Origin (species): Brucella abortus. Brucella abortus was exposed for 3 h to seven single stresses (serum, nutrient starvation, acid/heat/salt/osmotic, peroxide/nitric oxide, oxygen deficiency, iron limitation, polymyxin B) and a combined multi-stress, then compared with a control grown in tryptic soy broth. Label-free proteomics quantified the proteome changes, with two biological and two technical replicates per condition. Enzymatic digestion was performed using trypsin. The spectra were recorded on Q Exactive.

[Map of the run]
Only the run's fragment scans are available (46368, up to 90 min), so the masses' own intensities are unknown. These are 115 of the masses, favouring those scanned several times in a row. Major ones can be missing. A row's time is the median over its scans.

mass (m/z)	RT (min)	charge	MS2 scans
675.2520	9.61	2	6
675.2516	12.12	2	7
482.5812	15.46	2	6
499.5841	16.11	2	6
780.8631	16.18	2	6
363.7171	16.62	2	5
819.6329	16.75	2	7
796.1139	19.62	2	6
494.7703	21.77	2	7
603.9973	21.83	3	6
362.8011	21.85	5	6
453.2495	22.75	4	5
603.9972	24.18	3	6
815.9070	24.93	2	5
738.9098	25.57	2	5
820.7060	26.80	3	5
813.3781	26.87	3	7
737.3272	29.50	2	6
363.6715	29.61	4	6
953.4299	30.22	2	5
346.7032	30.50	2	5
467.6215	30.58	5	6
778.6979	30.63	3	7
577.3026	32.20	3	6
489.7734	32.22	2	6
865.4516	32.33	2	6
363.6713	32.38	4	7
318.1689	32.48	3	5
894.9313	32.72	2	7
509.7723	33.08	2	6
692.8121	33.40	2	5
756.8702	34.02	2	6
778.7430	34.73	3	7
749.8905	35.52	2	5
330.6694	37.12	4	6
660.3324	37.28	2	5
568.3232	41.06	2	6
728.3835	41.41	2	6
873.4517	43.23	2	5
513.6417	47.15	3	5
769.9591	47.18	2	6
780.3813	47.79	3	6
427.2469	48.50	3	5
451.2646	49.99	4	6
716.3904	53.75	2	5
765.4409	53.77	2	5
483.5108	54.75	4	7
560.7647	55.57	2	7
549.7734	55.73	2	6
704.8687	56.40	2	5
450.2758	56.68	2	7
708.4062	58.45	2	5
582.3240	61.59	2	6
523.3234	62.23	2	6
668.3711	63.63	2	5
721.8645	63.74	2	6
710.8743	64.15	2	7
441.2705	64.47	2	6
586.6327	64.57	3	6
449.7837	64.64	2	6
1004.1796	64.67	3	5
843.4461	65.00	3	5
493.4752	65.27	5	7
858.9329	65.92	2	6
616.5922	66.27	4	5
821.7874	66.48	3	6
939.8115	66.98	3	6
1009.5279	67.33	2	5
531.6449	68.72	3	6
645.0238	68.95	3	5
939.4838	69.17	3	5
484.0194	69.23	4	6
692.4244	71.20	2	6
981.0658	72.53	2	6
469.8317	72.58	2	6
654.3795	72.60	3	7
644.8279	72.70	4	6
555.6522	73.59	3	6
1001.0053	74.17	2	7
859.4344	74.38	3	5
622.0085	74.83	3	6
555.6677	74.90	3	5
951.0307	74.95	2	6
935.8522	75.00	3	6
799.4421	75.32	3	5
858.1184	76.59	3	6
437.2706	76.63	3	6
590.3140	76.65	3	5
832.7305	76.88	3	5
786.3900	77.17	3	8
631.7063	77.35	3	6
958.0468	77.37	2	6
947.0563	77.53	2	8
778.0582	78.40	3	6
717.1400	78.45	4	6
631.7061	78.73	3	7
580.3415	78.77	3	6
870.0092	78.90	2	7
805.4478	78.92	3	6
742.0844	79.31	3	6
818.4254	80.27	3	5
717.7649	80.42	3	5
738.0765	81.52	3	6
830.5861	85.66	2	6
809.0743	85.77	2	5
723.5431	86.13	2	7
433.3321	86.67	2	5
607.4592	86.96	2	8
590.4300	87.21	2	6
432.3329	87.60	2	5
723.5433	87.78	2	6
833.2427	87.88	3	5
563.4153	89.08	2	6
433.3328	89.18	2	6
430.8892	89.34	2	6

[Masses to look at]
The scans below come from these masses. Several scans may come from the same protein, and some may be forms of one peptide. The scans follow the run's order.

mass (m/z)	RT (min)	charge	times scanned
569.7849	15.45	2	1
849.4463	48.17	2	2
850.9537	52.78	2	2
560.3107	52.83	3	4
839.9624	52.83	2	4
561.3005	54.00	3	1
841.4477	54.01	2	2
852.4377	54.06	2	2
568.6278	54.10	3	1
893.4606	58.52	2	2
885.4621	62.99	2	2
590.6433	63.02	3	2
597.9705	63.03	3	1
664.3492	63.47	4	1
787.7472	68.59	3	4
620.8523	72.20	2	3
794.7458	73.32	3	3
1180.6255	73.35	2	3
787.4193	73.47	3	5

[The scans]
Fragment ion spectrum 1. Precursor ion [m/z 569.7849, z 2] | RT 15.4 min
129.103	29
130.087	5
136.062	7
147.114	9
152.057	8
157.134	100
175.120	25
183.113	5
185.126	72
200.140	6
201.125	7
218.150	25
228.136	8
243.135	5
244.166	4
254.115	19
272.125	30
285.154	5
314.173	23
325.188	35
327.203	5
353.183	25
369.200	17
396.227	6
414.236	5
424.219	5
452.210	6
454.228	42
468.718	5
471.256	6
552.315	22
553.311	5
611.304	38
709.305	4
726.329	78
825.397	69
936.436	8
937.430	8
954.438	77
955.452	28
Proposed peptide: ALEVDNQGHR
P(correct): 0.99
Source protein: ATP synthase subunit beta (atpD, Q57B88)
Marked peaks: y1 175.120, y3 369.200, y5 611.304, y6 726.329, y7 825.397, y8 954.438, b2 185.126, b3 314.173, y6-17 709.305, y8-18 936.436, y8-18^2+ 468.718, a2 157.134, LE internal 243.135

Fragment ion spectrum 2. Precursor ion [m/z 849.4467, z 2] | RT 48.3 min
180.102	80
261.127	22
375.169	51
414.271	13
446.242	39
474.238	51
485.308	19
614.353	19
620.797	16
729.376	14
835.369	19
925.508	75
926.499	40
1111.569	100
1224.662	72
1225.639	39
Proposed peptide: IM[Oxidation]NVIGEPVDEAGPIK
P(correct): 0.99
Source protein: ATP synthase subunit beta (atpD, Q57B88)
Marked peaks: y4 414.271, y5 485.308, y6 614.353, y7 729.376, y9 925.508, y11 1111.569, y12 1224.662, b2 261.127, b3 375.169, b4 474.238, a4 446.242

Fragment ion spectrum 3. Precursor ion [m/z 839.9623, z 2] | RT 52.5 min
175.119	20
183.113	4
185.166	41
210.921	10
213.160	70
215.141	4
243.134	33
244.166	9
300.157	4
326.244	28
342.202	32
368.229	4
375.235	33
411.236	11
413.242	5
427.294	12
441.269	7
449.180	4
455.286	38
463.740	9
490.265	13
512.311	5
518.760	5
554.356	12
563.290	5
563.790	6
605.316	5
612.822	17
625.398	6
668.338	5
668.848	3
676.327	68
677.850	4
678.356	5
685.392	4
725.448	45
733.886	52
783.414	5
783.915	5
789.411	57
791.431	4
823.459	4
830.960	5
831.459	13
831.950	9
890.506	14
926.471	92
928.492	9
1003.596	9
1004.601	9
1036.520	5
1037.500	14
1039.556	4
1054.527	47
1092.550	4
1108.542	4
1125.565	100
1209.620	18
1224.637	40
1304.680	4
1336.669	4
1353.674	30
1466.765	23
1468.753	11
Proposed peptide: LVLEVAQHLGEDTVR
P(correct): 0.99
Source protein: ATP synthase subunit beta (atpD, Q57B88)
Marked peaks: y1 175.119, y3 375.235, y4 490.265, y6 676.327, y7 789.411, y8 926.471, y8^2+ 463.740, y9 1054.527, y10 1125.565, y10^2+ 563.290, y11 1224.637, y11^2+ 612.822, y12 1353.674, y13 1466.765, y13^2+ 733.886, y14^2+ 783.414, b2 213.160, b3 326.244, b4 455.286, b5 554.356, b6 625.398, b8 890.506, b9 1003.596, b12 1304.680, y9-18 1036.520, y9-17 1037.500, y9-18^2+ 518.760, y10-17 1108.542, y12-18^2+ 668.338, a2 185.166, a4 427.294, parent-18^2+ 830.960, parent-17^2+ 831.459, LE-28 internal 215.141, LE internal 243.134, EVA internal 300.157, VLE internal 342.202, LEVA internal 413.242, VLEV internal 441.269, y10^2+ isotope 563.790, y14^2+ isotope 783.915, b9 isotope 1004.601

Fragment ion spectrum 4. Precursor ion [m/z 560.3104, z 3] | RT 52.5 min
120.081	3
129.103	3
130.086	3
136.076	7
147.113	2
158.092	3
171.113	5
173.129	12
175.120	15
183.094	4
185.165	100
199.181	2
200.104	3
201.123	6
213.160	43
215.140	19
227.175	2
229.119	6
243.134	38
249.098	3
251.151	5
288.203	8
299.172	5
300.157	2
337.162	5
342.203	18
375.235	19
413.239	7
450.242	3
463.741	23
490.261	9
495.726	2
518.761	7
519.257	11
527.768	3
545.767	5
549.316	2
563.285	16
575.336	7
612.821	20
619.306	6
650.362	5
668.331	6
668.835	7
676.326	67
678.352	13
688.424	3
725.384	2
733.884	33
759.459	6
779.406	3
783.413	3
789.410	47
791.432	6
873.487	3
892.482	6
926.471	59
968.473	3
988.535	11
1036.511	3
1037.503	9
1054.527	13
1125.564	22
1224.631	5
Same neutral mass as scan 3, at another charge and at about the same time. Shared peaks include that scan's y8^2+, y9, y10, y10^2+, y11, y11^2+, y13^2+ and y14^2+.
Proposed peptide: LVLEVAQHLGEDTVR
P(correct): 0.99
Source protein: ATP synthase subunit beta (atpD, Q57B88)
Marked peaks: y1 175.120, y3 375.235, y4 490.261, y5 619.306, y6 676.326, y7 789.410, y8 926.471, y8^2+ 463.741, y9 1054.527, y9^2+ 527.768, y10 1125.564, y10^2+ 563.285, y11 1224.631, y11^2+ 612.821, y13^2+ 733.884, y14^2+ 783.413, b2 213.160, y1-17 158.092, y9-18 1036.511, y9-17 1037.503, y9-18^2+ 518.761, y9-17^2+ 519.257, y12-18^2+ 668.331, y12-17^2+ 668.835, b8-17 873.487, a2 185.165, VA internal 171.113, TV-28 internal 173.129, AQ internal 200.104, TV internal 201.123, LE-28 internal 215.140, EV internal 229.119, LE internal 243.134, HL internal 251.151, VAQ internal 299.172, EVA internal 300.157, AQH internal 337.162, VLE internal 342.203, LEVA internal 413.239

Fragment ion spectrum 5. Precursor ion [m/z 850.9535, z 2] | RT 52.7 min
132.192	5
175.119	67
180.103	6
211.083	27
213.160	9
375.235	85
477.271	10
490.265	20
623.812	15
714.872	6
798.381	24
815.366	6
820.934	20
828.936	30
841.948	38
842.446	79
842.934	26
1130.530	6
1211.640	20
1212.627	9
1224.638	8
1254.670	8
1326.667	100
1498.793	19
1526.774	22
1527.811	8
Proposed peptide: LVLEVAQHLGEDTVR + a sodium ion in place of a proton (+21.982 Da) (site open)
P(correct): 0.40
Source protein: ATP synthase subunit beta (atpD, Q57B88), if the peptide is right
Marked peaks: y1 175.119, y3 375.235, y4 490.265, y11 1224.638, b2 213.160, b4 477.271, b11 1211.640, b12 1326.667, b14 1526.774, a14 1498.793, parent-18^2+ 841.948, parent-17^2+ 842.446

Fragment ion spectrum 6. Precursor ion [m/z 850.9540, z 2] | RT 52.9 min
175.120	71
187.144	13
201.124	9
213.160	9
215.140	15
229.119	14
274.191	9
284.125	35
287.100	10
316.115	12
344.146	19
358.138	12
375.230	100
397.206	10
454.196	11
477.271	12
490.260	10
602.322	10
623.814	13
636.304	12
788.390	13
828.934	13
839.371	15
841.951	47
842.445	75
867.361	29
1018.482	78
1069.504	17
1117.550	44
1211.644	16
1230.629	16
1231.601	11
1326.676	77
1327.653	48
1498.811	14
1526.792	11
Proposed peptide: none found

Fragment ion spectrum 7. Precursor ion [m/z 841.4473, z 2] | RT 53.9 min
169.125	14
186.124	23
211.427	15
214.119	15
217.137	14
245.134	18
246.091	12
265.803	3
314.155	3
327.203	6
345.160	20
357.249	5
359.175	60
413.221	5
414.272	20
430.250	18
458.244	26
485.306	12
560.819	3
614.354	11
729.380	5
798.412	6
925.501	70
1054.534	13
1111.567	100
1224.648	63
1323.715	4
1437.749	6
Against scan 2, this peptide measures about 16.00 Da lighter. Shared peaks include scan 2's y4, y5, y6, y7, y9, y11 and y12. Moved by the same mass: scan 2's b2 to 245.134, b3 to 359.175, b4 to 458.244.
Proposed peptide: IMNVIGEPVDEAGPIK
P(correct): 0.99
Source protein: ATP synthase subunit beta (atpD, Q57B88)
Marked peaks: y3 357.249, y4 414.272, y5 485.306, y6 614.354, y7 729.380, y9 925.501, y10 1054.534, y11 1111.567, y12 1224.648, y13 1323.715, y14 1437.749, b2 245.134, b3 359.175, b4 458.244, a2 217.137, a4 430.250, NV-28 internal 186.124, NV internal 214.119, MN internal 246.091, NVI internal 327.203, MNV internal 345.160

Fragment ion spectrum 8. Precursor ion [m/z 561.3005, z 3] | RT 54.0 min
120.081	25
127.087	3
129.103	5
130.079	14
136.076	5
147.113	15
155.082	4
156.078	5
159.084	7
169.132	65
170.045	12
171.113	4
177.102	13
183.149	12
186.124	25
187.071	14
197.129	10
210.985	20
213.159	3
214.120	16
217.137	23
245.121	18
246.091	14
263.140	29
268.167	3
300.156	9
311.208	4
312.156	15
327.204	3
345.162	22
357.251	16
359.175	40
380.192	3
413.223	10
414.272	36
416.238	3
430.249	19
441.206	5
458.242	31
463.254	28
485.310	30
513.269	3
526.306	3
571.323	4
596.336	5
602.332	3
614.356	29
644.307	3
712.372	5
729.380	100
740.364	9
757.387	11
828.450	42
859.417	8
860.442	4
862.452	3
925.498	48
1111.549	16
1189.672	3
The same neutral mass as scan 7, in a different charge state and at about the same time. The peaks in common include that scan's b4, y3, y4, y5, y6, y7, y9 and y11.
Proposed peptide: IMNVIGEPVDEAGPIK
P(correct): 0.99
Source protein: ATP synthase subunit beta (atpD, Q57B88)
Marked peaks: y1 147.113, y3 357.251, y4 414.272, y5 485.310, y6 614.356, y7 729.380, y8 828.450, y9 925.498, y9^2+ 463.254, y11 1111.549, b3 359.175, b4 458.242, b5 571.323, b7 757.387, y1-18 129.103, y6-18 596.336, b7-17 740.364, a2 217.137, a4 430.249, GP-28 internal 127.087, GP internal 155.082, PV-28 internal 169.132, IG internal 171.113, NV-28 internal 186.124, GE internal 187.071, PV internal 197.129, VI internal 213.159, NV internal 214.120, MN internal 246.091, GPI internal 268.167, IGE internal 300.156, PVD internal 312.156, NVI internal 327.204, MNV internal 345.162

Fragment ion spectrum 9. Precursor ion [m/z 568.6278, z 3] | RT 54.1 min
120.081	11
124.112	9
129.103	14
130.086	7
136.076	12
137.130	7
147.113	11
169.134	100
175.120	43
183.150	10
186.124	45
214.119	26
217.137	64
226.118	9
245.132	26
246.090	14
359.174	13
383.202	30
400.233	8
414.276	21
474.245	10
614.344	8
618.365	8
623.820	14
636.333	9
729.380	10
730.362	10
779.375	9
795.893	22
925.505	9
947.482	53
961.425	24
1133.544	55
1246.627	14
Compared with scan 7, the neutral mass is about 21.98 Da heavier. Shared peaks include that scan's b2, b3, y4, y6, y7 and y9. Shifted by that mass: that scan's y11 to 1133.544, y12 to 1246.627.
Proposed peptide: IMNVIGEPVDEAGPIK with a sodium ion in place of a proton (+21.982 Da) (unlocalised)
P(correct): 0.90
Source protein: ATP synthase subunit beta (atpD, Q57B88)
Marked peaks: y1 147.113, y4 414.276, y6 614.344, y7 729.380, y9 925.505, y11 1133.544, y12 1246.627, y12^2+ 623.820, y14^2+ 730.362, y15^2+ 795.893, b2 245.132, b3 359.174, b7 779.375, y1-18 129.103, y1-17 130.086, a2 217.137, AGP internal 226.118

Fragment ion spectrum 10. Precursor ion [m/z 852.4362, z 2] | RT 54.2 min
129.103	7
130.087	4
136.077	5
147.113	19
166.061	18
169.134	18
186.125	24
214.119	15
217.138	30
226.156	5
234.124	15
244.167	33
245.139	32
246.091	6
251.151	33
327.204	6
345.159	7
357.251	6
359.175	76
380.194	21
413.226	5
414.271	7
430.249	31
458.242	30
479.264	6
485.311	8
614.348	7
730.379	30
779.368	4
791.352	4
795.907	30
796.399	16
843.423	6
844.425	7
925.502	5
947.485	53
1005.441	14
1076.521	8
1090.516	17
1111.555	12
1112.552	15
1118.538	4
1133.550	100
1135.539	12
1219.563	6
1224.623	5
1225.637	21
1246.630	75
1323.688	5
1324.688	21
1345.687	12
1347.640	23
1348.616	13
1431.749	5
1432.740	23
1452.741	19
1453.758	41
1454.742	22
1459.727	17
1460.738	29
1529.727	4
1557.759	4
Same neutral mass as scan 9, at another charge and at about the same time. The peaks in common include that scan's y1, y4, y6, y9, y11, y12, y14^2+ and y15^2+.
Proposed peptide: IMNVIGEPVDEAGPIK plus a sodium ion in place of a proton (+21.982 Da), site not determined
P(correct): 0.90
Source protein: ATP synthase subunit beta (atpD, Q57B88)
Marked peaks: y1 147.113, y3 357.251, y4 414.271, y5 485.311, y6 614.348, y9 925.502, y10 1076.521, y11 1133.550, y12 1246.630, y13 1345.687, y14 1459.727, y14^2+ 730.379, y15^2+ 795.907, b3 359.175, b4 458.242, b7 779.368, b10 1090.516, b11 1219.563, b13 1347.640, b15 1557.759, y1-18 129.103, y1-17 130.087, a2 217.138, a4 430.249, parent-18^2+ 843.423, NV-28 internal 186.125, NV internal 214.119, MN internal 246.091, NVI internal 327.204, MNV internal 345.159, y14 isotope 1460.738

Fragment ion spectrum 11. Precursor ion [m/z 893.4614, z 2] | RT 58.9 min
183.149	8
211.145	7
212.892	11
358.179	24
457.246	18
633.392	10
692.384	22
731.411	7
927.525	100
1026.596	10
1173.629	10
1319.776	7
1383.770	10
Proposed peptide: DTGEPIM[Oxidation]VPVGVETLGR
P(correct): 0.90
Source protein: ATP synthase subunit beta (atpD, Q57B88)
Marked peaks: y7 731.411, y9 927.525, y10 1026.596, y11 1173.629, y13 1383.770, y13^2+ 692.384, y13-64 1319.776, PI-28 internal 183.149, PI internal 211.145, PIM[Oxidation] internal 358.179, PIM[Oxidation]V internal 457.246

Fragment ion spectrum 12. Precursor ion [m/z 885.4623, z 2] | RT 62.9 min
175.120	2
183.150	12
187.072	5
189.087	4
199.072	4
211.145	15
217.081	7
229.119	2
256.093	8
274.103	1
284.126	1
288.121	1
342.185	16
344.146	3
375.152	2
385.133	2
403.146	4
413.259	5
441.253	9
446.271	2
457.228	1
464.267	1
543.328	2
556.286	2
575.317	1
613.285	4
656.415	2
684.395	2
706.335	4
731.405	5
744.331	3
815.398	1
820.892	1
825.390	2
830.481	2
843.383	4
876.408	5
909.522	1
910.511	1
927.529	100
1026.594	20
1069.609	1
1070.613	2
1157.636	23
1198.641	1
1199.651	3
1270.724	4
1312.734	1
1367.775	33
Against scan 11, this peptide measures about 16.00 Da lighter. The peaks in common include scan 11's y7, y9 and y10. Shifted by that mass, divided by the ion's charge: that scan's y11 to 1157.636, y13 to 1367.775, y13^2+ to 684.395.
Proposed peptide: DTGEPIMVPVGVETLGR
P(correct): 0.99
Source protein: ATP synthase subunit beta (atpD, Q57B88)
Marked peaks: y1 175.120, y4 446.271, y5 575.317, y7 731.405, y8 830.481, y9 927.529, y9^2+ 464.267, y10 1026.594, y11 1157.636, y12 1270.724, y13 1367.775, y13^2+ 684.395, b2 217.081, b3 274.103, b4 403.146, b6 613.285, b7 744.331, y9-18 909.522, y9-17 910.511, b2-18 199.072, b3-18 256.093, b4-18 385.133, b8-18 825.390, a2 189.087, a4 375.152, PI-28 internal 183.150, GE internal 187.072, PI internal 211.145, VE internal 229.119, GEP internal 284.126, TGE internal 288.121, PIM internal 342.185, PIMV internal 441.253

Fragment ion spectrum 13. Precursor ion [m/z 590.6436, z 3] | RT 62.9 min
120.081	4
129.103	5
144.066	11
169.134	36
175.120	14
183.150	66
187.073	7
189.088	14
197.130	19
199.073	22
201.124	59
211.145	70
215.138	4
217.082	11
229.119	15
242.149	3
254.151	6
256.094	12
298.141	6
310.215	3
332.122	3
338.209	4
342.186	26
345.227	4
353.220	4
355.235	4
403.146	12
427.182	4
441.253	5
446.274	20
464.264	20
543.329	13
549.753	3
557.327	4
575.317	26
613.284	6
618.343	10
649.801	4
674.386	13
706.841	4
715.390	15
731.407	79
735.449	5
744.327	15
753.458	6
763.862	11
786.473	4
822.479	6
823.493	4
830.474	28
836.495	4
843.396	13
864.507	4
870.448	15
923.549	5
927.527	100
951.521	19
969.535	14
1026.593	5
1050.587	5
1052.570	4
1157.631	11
The same neutral mass as scan 12, in a different charge state and at about the same time. The peaks in common include scan 12's y4, y5, y7, y8, y9, y9^2+, y10 and y11.
Proposed peptide: DTGEPIMVPVGVETLGR
P(correct): 0.99
Source protein: ATP synthase subunit beta (atpD, Q57B88)
Marked peaks: y1 175.120, y3 345.227, y4 446.274, y5 575.317, y6 674.386, y7 731.407, y8 830.474, y9 927.527, y9^2+ 464.264, y10 1026.593, y11 1157.631, b2 217.082, b4 403.146, b6 613.284, b7 744.327, b8 843.396, b2-18 199.073, b3-18 256.094, a2 189.088, VP-28 internal 169.134, PI-28 internal 183.150, GE internal 187.073, VP internal 197.130, VE-28 internal 201.124, PI internal 211.145, TL internal 215.138, VE internal 229.119, PVG internal 254.151, PIM internal 342.186, VPVG internal 353.220, PIMV internal 441.253

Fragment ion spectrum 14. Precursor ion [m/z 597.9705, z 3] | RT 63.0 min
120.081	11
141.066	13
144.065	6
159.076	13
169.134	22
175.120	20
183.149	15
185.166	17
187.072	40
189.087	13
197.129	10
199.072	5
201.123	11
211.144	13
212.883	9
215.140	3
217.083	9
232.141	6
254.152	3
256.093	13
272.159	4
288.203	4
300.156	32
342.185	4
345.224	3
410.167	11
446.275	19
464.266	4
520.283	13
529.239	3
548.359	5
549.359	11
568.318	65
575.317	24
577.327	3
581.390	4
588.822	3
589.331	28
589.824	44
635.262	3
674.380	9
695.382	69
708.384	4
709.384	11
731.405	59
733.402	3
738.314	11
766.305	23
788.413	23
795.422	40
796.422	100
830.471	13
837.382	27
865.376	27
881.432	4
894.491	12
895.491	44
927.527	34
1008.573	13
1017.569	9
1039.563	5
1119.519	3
Relative to scan 12, the neutral mass is about 21.98 Da heavier. Shared peaks include scan 12's b2, y1, y4, y5, y7, y8, y9 and y9^2+. Shifted by that mass: scan 12's b6 to 635.262, b7 to 766.305.
Proposed peptide: DTGEPIMVPVGVETLGR plus a sodium ion in place of a proton (+21.982 Da), site not determined
P(correct): 0.90
Source protein: ATP synthase subunit beta (atpD, Q57B88)
Marked peaks: y1 175.120, y2 232.141, y3 345.224, y4 446.275, y5 575.317, y6 674.380, y7 731.405, y8 830.471, y9 927.527, y9^2+ 464.266, y15^2+ 788.413, b2 217.083, b6 635.262, b7 766.305, b8 865.376, y10-18 1008.573, b2-18 199.072, b3-18 256.093, a2 189.087, a7 738.314, a8 837.382, PVG internal 254.152, TLG internal 272.159, PIM internal 342.185

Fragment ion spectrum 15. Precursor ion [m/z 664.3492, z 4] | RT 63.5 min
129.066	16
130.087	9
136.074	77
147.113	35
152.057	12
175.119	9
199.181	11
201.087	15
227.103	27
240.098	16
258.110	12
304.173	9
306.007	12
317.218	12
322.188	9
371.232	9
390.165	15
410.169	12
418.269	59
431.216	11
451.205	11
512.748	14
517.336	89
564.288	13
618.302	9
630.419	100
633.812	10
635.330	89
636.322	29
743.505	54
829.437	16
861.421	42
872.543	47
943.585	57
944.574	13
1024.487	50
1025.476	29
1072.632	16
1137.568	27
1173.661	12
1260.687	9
Proposed peptide: AIHQNAPEYIEQSTEAEILVTGIK
P(correct): 0.99
Source protein: ATP synthase subunit beta (atpD, Q57B88)
Marked peaks: y1 147.113, y3 317.218, y4 418.269, y5 517.336, y6 630.419, y7 743.505, y8 872.543, y9 943.585, y10 1072.632, y11 1173.661, b3 322.188, b5 564.288, b6 635.330, b8 861.421, b8^2+ 431.216, b9 1024.487, b9^2+ 512.748, b10 1137.568, b11^2+ 633.812, y1-17 130.087, b3-18 304.173, b6-17 618.302, EA internal 201.087, PE internal 227.103, EQ-18 internal 240.098, EQ internal 258.110, LVTG internal 371.232, PEY internal 390.165, HQNA internal 451.205, imm. Y 136.074

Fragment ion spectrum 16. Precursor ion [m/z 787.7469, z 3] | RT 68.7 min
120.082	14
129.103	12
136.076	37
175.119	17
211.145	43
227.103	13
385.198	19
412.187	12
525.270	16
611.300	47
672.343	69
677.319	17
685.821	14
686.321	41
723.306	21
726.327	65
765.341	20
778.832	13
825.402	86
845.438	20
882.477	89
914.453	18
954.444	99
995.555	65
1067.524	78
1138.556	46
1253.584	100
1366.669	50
Relative to scan 1, this peptide measures about 1222.66 Da heavier. Recurring here: that scan's y1, y5, y6, y7 and y8.
Proposed peptide: FPEGQLPLILN[Deamidated]ALEVDNQGHR
P(correct): 0.98
Source protein: ATP synthase subunit beta (atpD, Q57B88)
Marked peaks: y1 175.119, y5 611.300, y6 726.327, y7 825.402, y8 954.444, y9 1067.524, y10 1138.556, y11 1253.584, y12 1366.669, y15^2+ 845.438, b6 672.343, b8 882.477, b9 995.555, LP internal 211.145, PE internal 227.103, PEGQL internal 525.270, imm. F 120.082

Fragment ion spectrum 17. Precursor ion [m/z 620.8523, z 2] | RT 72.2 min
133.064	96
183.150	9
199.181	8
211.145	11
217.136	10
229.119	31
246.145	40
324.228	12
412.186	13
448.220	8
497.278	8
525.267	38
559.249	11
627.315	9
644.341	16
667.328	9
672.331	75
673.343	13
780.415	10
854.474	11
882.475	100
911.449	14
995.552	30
Compared with scan 16, the neutral mass is about 1120.53 Da lighter. Recurring here: scan 16's b6, b8 and b9. Moved by the same mass: scan 16's y12 to 246.145 (y2 here).
Proposed peptide: FPEGQLPLILN
P(correct): 0.85
Source protein: ATP synthase subunit beta (atpD, Q57B88)
Marked peaks: y2 246.145, b5 559.249, b6 672.331, b8 882.475, b9 995.552, y2-17 229.119, a6 644.341, a8 854.474, LP-28 internal 183.150, LP internal 211.145, LPL internal 324.228, PEGQL internal 525.267

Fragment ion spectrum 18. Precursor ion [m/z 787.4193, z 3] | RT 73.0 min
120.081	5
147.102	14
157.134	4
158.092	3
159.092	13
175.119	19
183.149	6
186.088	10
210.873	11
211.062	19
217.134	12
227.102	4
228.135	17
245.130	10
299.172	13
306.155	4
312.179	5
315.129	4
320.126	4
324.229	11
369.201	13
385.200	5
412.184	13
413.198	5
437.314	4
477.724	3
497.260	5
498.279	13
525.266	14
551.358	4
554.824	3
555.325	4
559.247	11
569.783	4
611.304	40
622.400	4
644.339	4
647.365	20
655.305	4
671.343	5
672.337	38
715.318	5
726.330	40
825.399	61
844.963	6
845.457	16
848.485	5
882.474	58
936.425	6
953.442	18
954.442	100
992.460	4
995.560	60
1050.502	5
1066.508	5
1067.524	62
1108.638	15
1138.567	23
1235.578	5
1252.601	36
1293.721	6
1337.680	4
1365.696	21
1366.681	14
Against scan 16, the neutral mass is about 0.98 Da lighter. Recurring here: that scan's b9, y1, y5, y6, y7, y8, y9 and y10. Shifted by that mass, divided by the ion's charge: scan 16's y11 to 1252.601, y12 to 1365.696, y15^2+ to 844.963.
Proposed peptide: FPEGQLPLILNALEVDNQGHR
P(correct): 0.95
Lower-ranked matches: PFEGQLPLILNALEVDNQGHR [0.05]
Source protein: ATP synthase subunit beta (atpD, Q57B88)
Marked peaks (first sequence): y1 175.119, y2 312.179, y3 369.201, y4 497.260, y5 611.304, y5^2+ 306.155, y6 726.330, y7 825.399, y7^2+ 413.198, y8 954.442, y8^2+ 477.724, y9 1067.524, y10 1138.567, y10^2+ 569.783, y11 1252.601, y12 1365.696, y15^2+ 844.963, b2 245.130, b5 559.247, b6 672.337, b8 882.474, b9 995.560, b10 1108.638, b12 1293.721, y1-17 158.092, y8-18 936.425, y9-17 1050.502, y9-18^2+ 525.266, y11-17 1235.578, b6-17 655.305, a2 217.134, a6 644.339, GQ internal 186.088, PE internal 227.102, LN internal 228.135, GQL internal 299.172, EGQ internal 315.129, LPL internal 324.229, PEGQ internal 412.184, LPLI internal 437.314, PLILN internal 551.358, imm. F 120.081

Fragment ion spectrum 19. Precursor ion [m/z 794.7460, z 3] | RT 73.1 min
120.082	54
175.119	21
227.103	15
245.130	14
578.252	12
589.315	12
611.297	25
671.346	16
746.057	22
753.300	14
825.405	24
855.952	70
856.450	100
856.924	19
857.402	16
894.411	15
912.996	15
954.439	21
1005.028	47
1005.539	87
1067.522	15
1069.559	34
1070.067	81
Proposed peptide: no confident match

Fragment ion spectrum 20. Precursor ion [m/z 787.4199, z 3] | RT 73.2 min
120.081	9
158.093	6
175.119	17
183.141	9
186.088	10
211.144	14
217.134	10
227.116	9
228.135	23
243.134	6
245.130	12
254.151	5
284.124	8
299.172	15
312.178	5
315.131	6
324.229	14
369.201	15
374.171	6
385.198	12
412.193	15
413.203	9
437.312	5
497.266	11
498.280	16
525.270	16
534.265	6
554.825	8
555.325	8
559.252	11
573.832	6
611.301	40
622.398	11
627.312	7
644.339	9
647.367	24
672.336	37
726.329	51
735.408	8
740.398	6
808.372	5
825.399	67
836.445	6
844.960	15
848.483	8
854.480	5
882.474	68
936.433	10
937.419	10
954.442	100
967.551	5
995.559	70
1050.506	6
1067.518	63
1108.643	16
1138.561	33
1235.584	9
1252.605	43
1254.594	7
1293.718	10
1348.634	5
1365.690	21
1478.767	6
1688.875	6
The same precursor as scan 18 and at about the same time. Shared peaks include that scan's y7, y7^2+, y8, y9, y10, y11, y12 and y15^2+.
Proposed peptide: FPEGQLPLILNALEVDNQGHR
P(correct): 0.80
Lower-ranked matches: PFEGQLPLILNALEVDNQGHR [0.20]
Source protein: ATP synthase subunit beta (atpD, Q57B88), if the peptide is right
Marked peaks (first sequence): y1 175.119, y2 312.178, y3 369.201, y5 611.301, y6 726.329, y7 825.399, y7^2+ 413.203, y8 954.442, y9 1067.518, y9^2+ 534.265, y10 1138.561, y11 1252.605, y12 1365.690, y13 1478.767, y15^2+ 844.960, b2 245.130, b3 374.171, b5 559.252, b6 672.336, b8 882.474, b9 995.559, b10 1108.643, b12 1293.718, y1-17 158.093, y7-17 808.372, y8-18 936.433, y8-17 937.419, y9-17 1050.506, y11-17 1235.584, y15-17^2+ 836.445, b2-18 227.116, a2 217.134, a6 644.339, a8 854.480, GQ internal 186.088, LP internal 211.144, LN internal 228.135, LE internal 243.134, PEG internal 284.124, GQL internal 299.172, EGQ internal 315.131, LPL internal 324.229, LPLI internal 437.312, PEGQL internal 525.270, imm. F 120.081

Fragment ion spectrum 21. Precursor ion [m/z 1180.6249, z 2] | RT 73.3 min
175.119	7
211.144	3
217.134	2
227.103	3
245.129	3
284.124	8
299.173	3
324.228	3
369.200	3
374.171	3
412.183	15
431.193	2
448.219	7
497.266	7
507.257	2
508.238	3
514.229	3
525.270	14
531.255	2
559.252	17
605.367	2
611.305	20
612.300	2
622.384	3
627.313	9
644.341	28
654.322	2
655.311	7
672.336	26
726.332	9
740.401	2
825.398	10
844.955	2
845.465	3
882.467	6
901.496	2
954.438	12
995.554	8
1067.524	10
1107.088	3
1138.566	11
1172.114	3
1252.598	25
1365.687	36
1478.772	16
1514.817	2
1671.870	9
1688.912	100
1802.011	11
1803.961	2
Same neutral mass as scan 18, at another charge and at about the same time. Shared peaks include scan 18's y6, y7, y8, y9, y10, y11, y12 and y15^2+.
Proposed peptide: FPEGQLPLILNALEVDNQGHR
P(correct): 0.99
Source protein: ATP synthase subunit beta (atpD, Q57B88)
Marked peaks: y1 175.119, y3 369.200, y5 611.305, y6 726.332, y7 825.398, y8 954.438, y9 1067.524, y10 1138.566, y11 1252.598, y12 1365.687, y13 1478.772, y15 1688.912, y15^2+ 844.955, y16 1802.011, y16^2+ 901.496, y20^2+ 1107.088, b2 245.129, b3 374.171, b4 431.193, b5 559.252, b6 672.336, b8 882.467, b9 995.554, y15-17 1671.870, b6-18 654.322, b6-17 655.311, a2 217.134, a5 531.255, a6 644.341, parent-17^2+ 1172.114, LP internal 211.144, PE internal 227.103, PEG internal 284.124, GQL internal 299.173, LPL internal 324.228, PEGQ internal 412.183, PEGQL internal 525.270

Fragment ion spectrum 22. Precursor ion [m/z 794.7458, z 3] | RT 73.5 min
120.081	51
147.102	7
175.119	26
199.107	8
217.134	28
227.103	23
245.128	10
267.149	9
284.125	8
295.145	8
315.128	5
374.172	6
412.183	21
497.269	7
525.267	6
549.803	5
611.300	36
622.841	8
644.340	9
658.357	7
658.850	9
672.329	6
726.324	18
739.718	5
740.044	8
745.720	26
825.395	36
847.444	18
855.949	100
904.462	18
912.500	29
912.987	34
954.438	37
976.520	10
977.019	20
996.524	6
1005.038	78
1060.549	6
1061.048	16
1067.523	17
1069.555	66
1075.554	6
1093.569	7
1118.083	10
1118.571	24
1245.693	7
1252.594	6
Proposed peptide: unknown

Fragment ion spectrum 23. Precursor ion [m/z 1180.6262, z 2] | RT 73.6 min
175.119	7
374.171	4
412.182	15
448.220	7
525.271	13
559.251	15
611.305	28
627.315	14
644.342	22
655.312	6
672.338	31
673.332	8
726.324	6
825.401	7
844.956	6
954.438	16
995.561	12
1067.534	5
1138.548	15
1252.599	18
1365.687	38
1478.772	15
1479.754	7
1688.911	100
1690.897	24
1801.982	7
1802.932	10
The same neutral mass as scan 18, in a different charge state. The peaks in common include that scan's y6, y7, y8, y9, y10, y11, y12 and y15^2+.
Proposed peptide: FPEGQLPLILNALEVDNQGHR
P(correct): 0.99
Source protein: ATP synthase subunit beta (atpD, Q57B88)
Marked peaks: y1 175.119, y5 611.305, y6 726.324, y7 825.401, y8 954.438, y9 1067.534, y10 1138.548, y11 1252.599, y12 1365.687, y13 1478.772, y15 1688.911, y15^2+ 844.956, y16 1801.982, b3 374.171, b5 559.251, b6 672.338, b9 995.561, b6-17 655.312, a6 644.342, PEGQ internal 412.182

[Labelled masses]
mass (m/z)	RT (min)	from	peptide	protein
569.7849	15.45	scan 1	ALEVDNQGHR	atpD
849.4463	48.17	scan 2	IM[Oxidation]NVIGEPVDEAGPIK	atpD
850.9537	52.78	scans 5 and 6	LVLEVAQHLGEDTVR + a sodium ion in place of a proton (+21.982 Da) (site open) (only a guess)	atpD, if the peptide is right
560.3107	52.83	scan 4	LVLEVAQHLGEDTVR	atpD
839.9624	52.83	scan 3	LVLEVAQHLGEDTVR	atpD
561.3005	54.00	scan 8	IMNVIGEPVDEAGPIK	atpD
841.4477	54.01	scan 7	IMNVIGEPVDEAGPIK	atpD
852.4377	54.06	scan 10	IMNVIGEPVDEAGPIK with a sodium ion in place of a proton (+21.982 Da); the site is not settled	atpD
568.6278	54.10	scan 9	IMNVIGEPVDEAGPIK plus a sodium ion in place of a proton (+21.982 Da), site not determined	atpD
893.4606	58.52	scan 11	DTGEPIM[Oxidation]VPVGVETLGR	atpD
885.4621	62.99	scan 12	DTGEPIMVPVGVETLGR	atpD
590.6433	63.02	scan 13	DTGEPIMVPVGVETLGR	atpD
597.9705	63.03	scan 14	DTGEPIMVPVGVETLGR and a sodium ion in place of a proton (+21.982 Da), position not fixed by the fragments	atpD
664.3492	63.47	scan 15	AIHQNAPEYIEQSTEAEILVTGIK	atpD
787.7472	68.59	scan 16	FPEGQLPLILN[Deamidated]ALEVDNQGHR	atpD
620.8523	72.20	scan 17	FPEGQLPLILN	atpD
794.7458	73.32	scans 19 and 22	unknown	-
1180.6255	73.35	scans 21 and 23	FPEGQLPLILNALEVDNQGHR	atpD
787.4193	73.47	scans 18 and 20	FPEGQLPLILNALEVDNQGHR	atpD

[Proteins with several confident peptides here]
- Scans 1, 2, 3, 4, 7, 8, 9, 10, 11, 12, 13, 14, 15, 16, 17, 18, 21 and 23: 7 peptides of ATP synthase subunit beta (atpD, Q57B88). These scans cover residues 67-102, 120-152 and 158-181 of its 521 residues. Scans 5 and 20 may belong here too.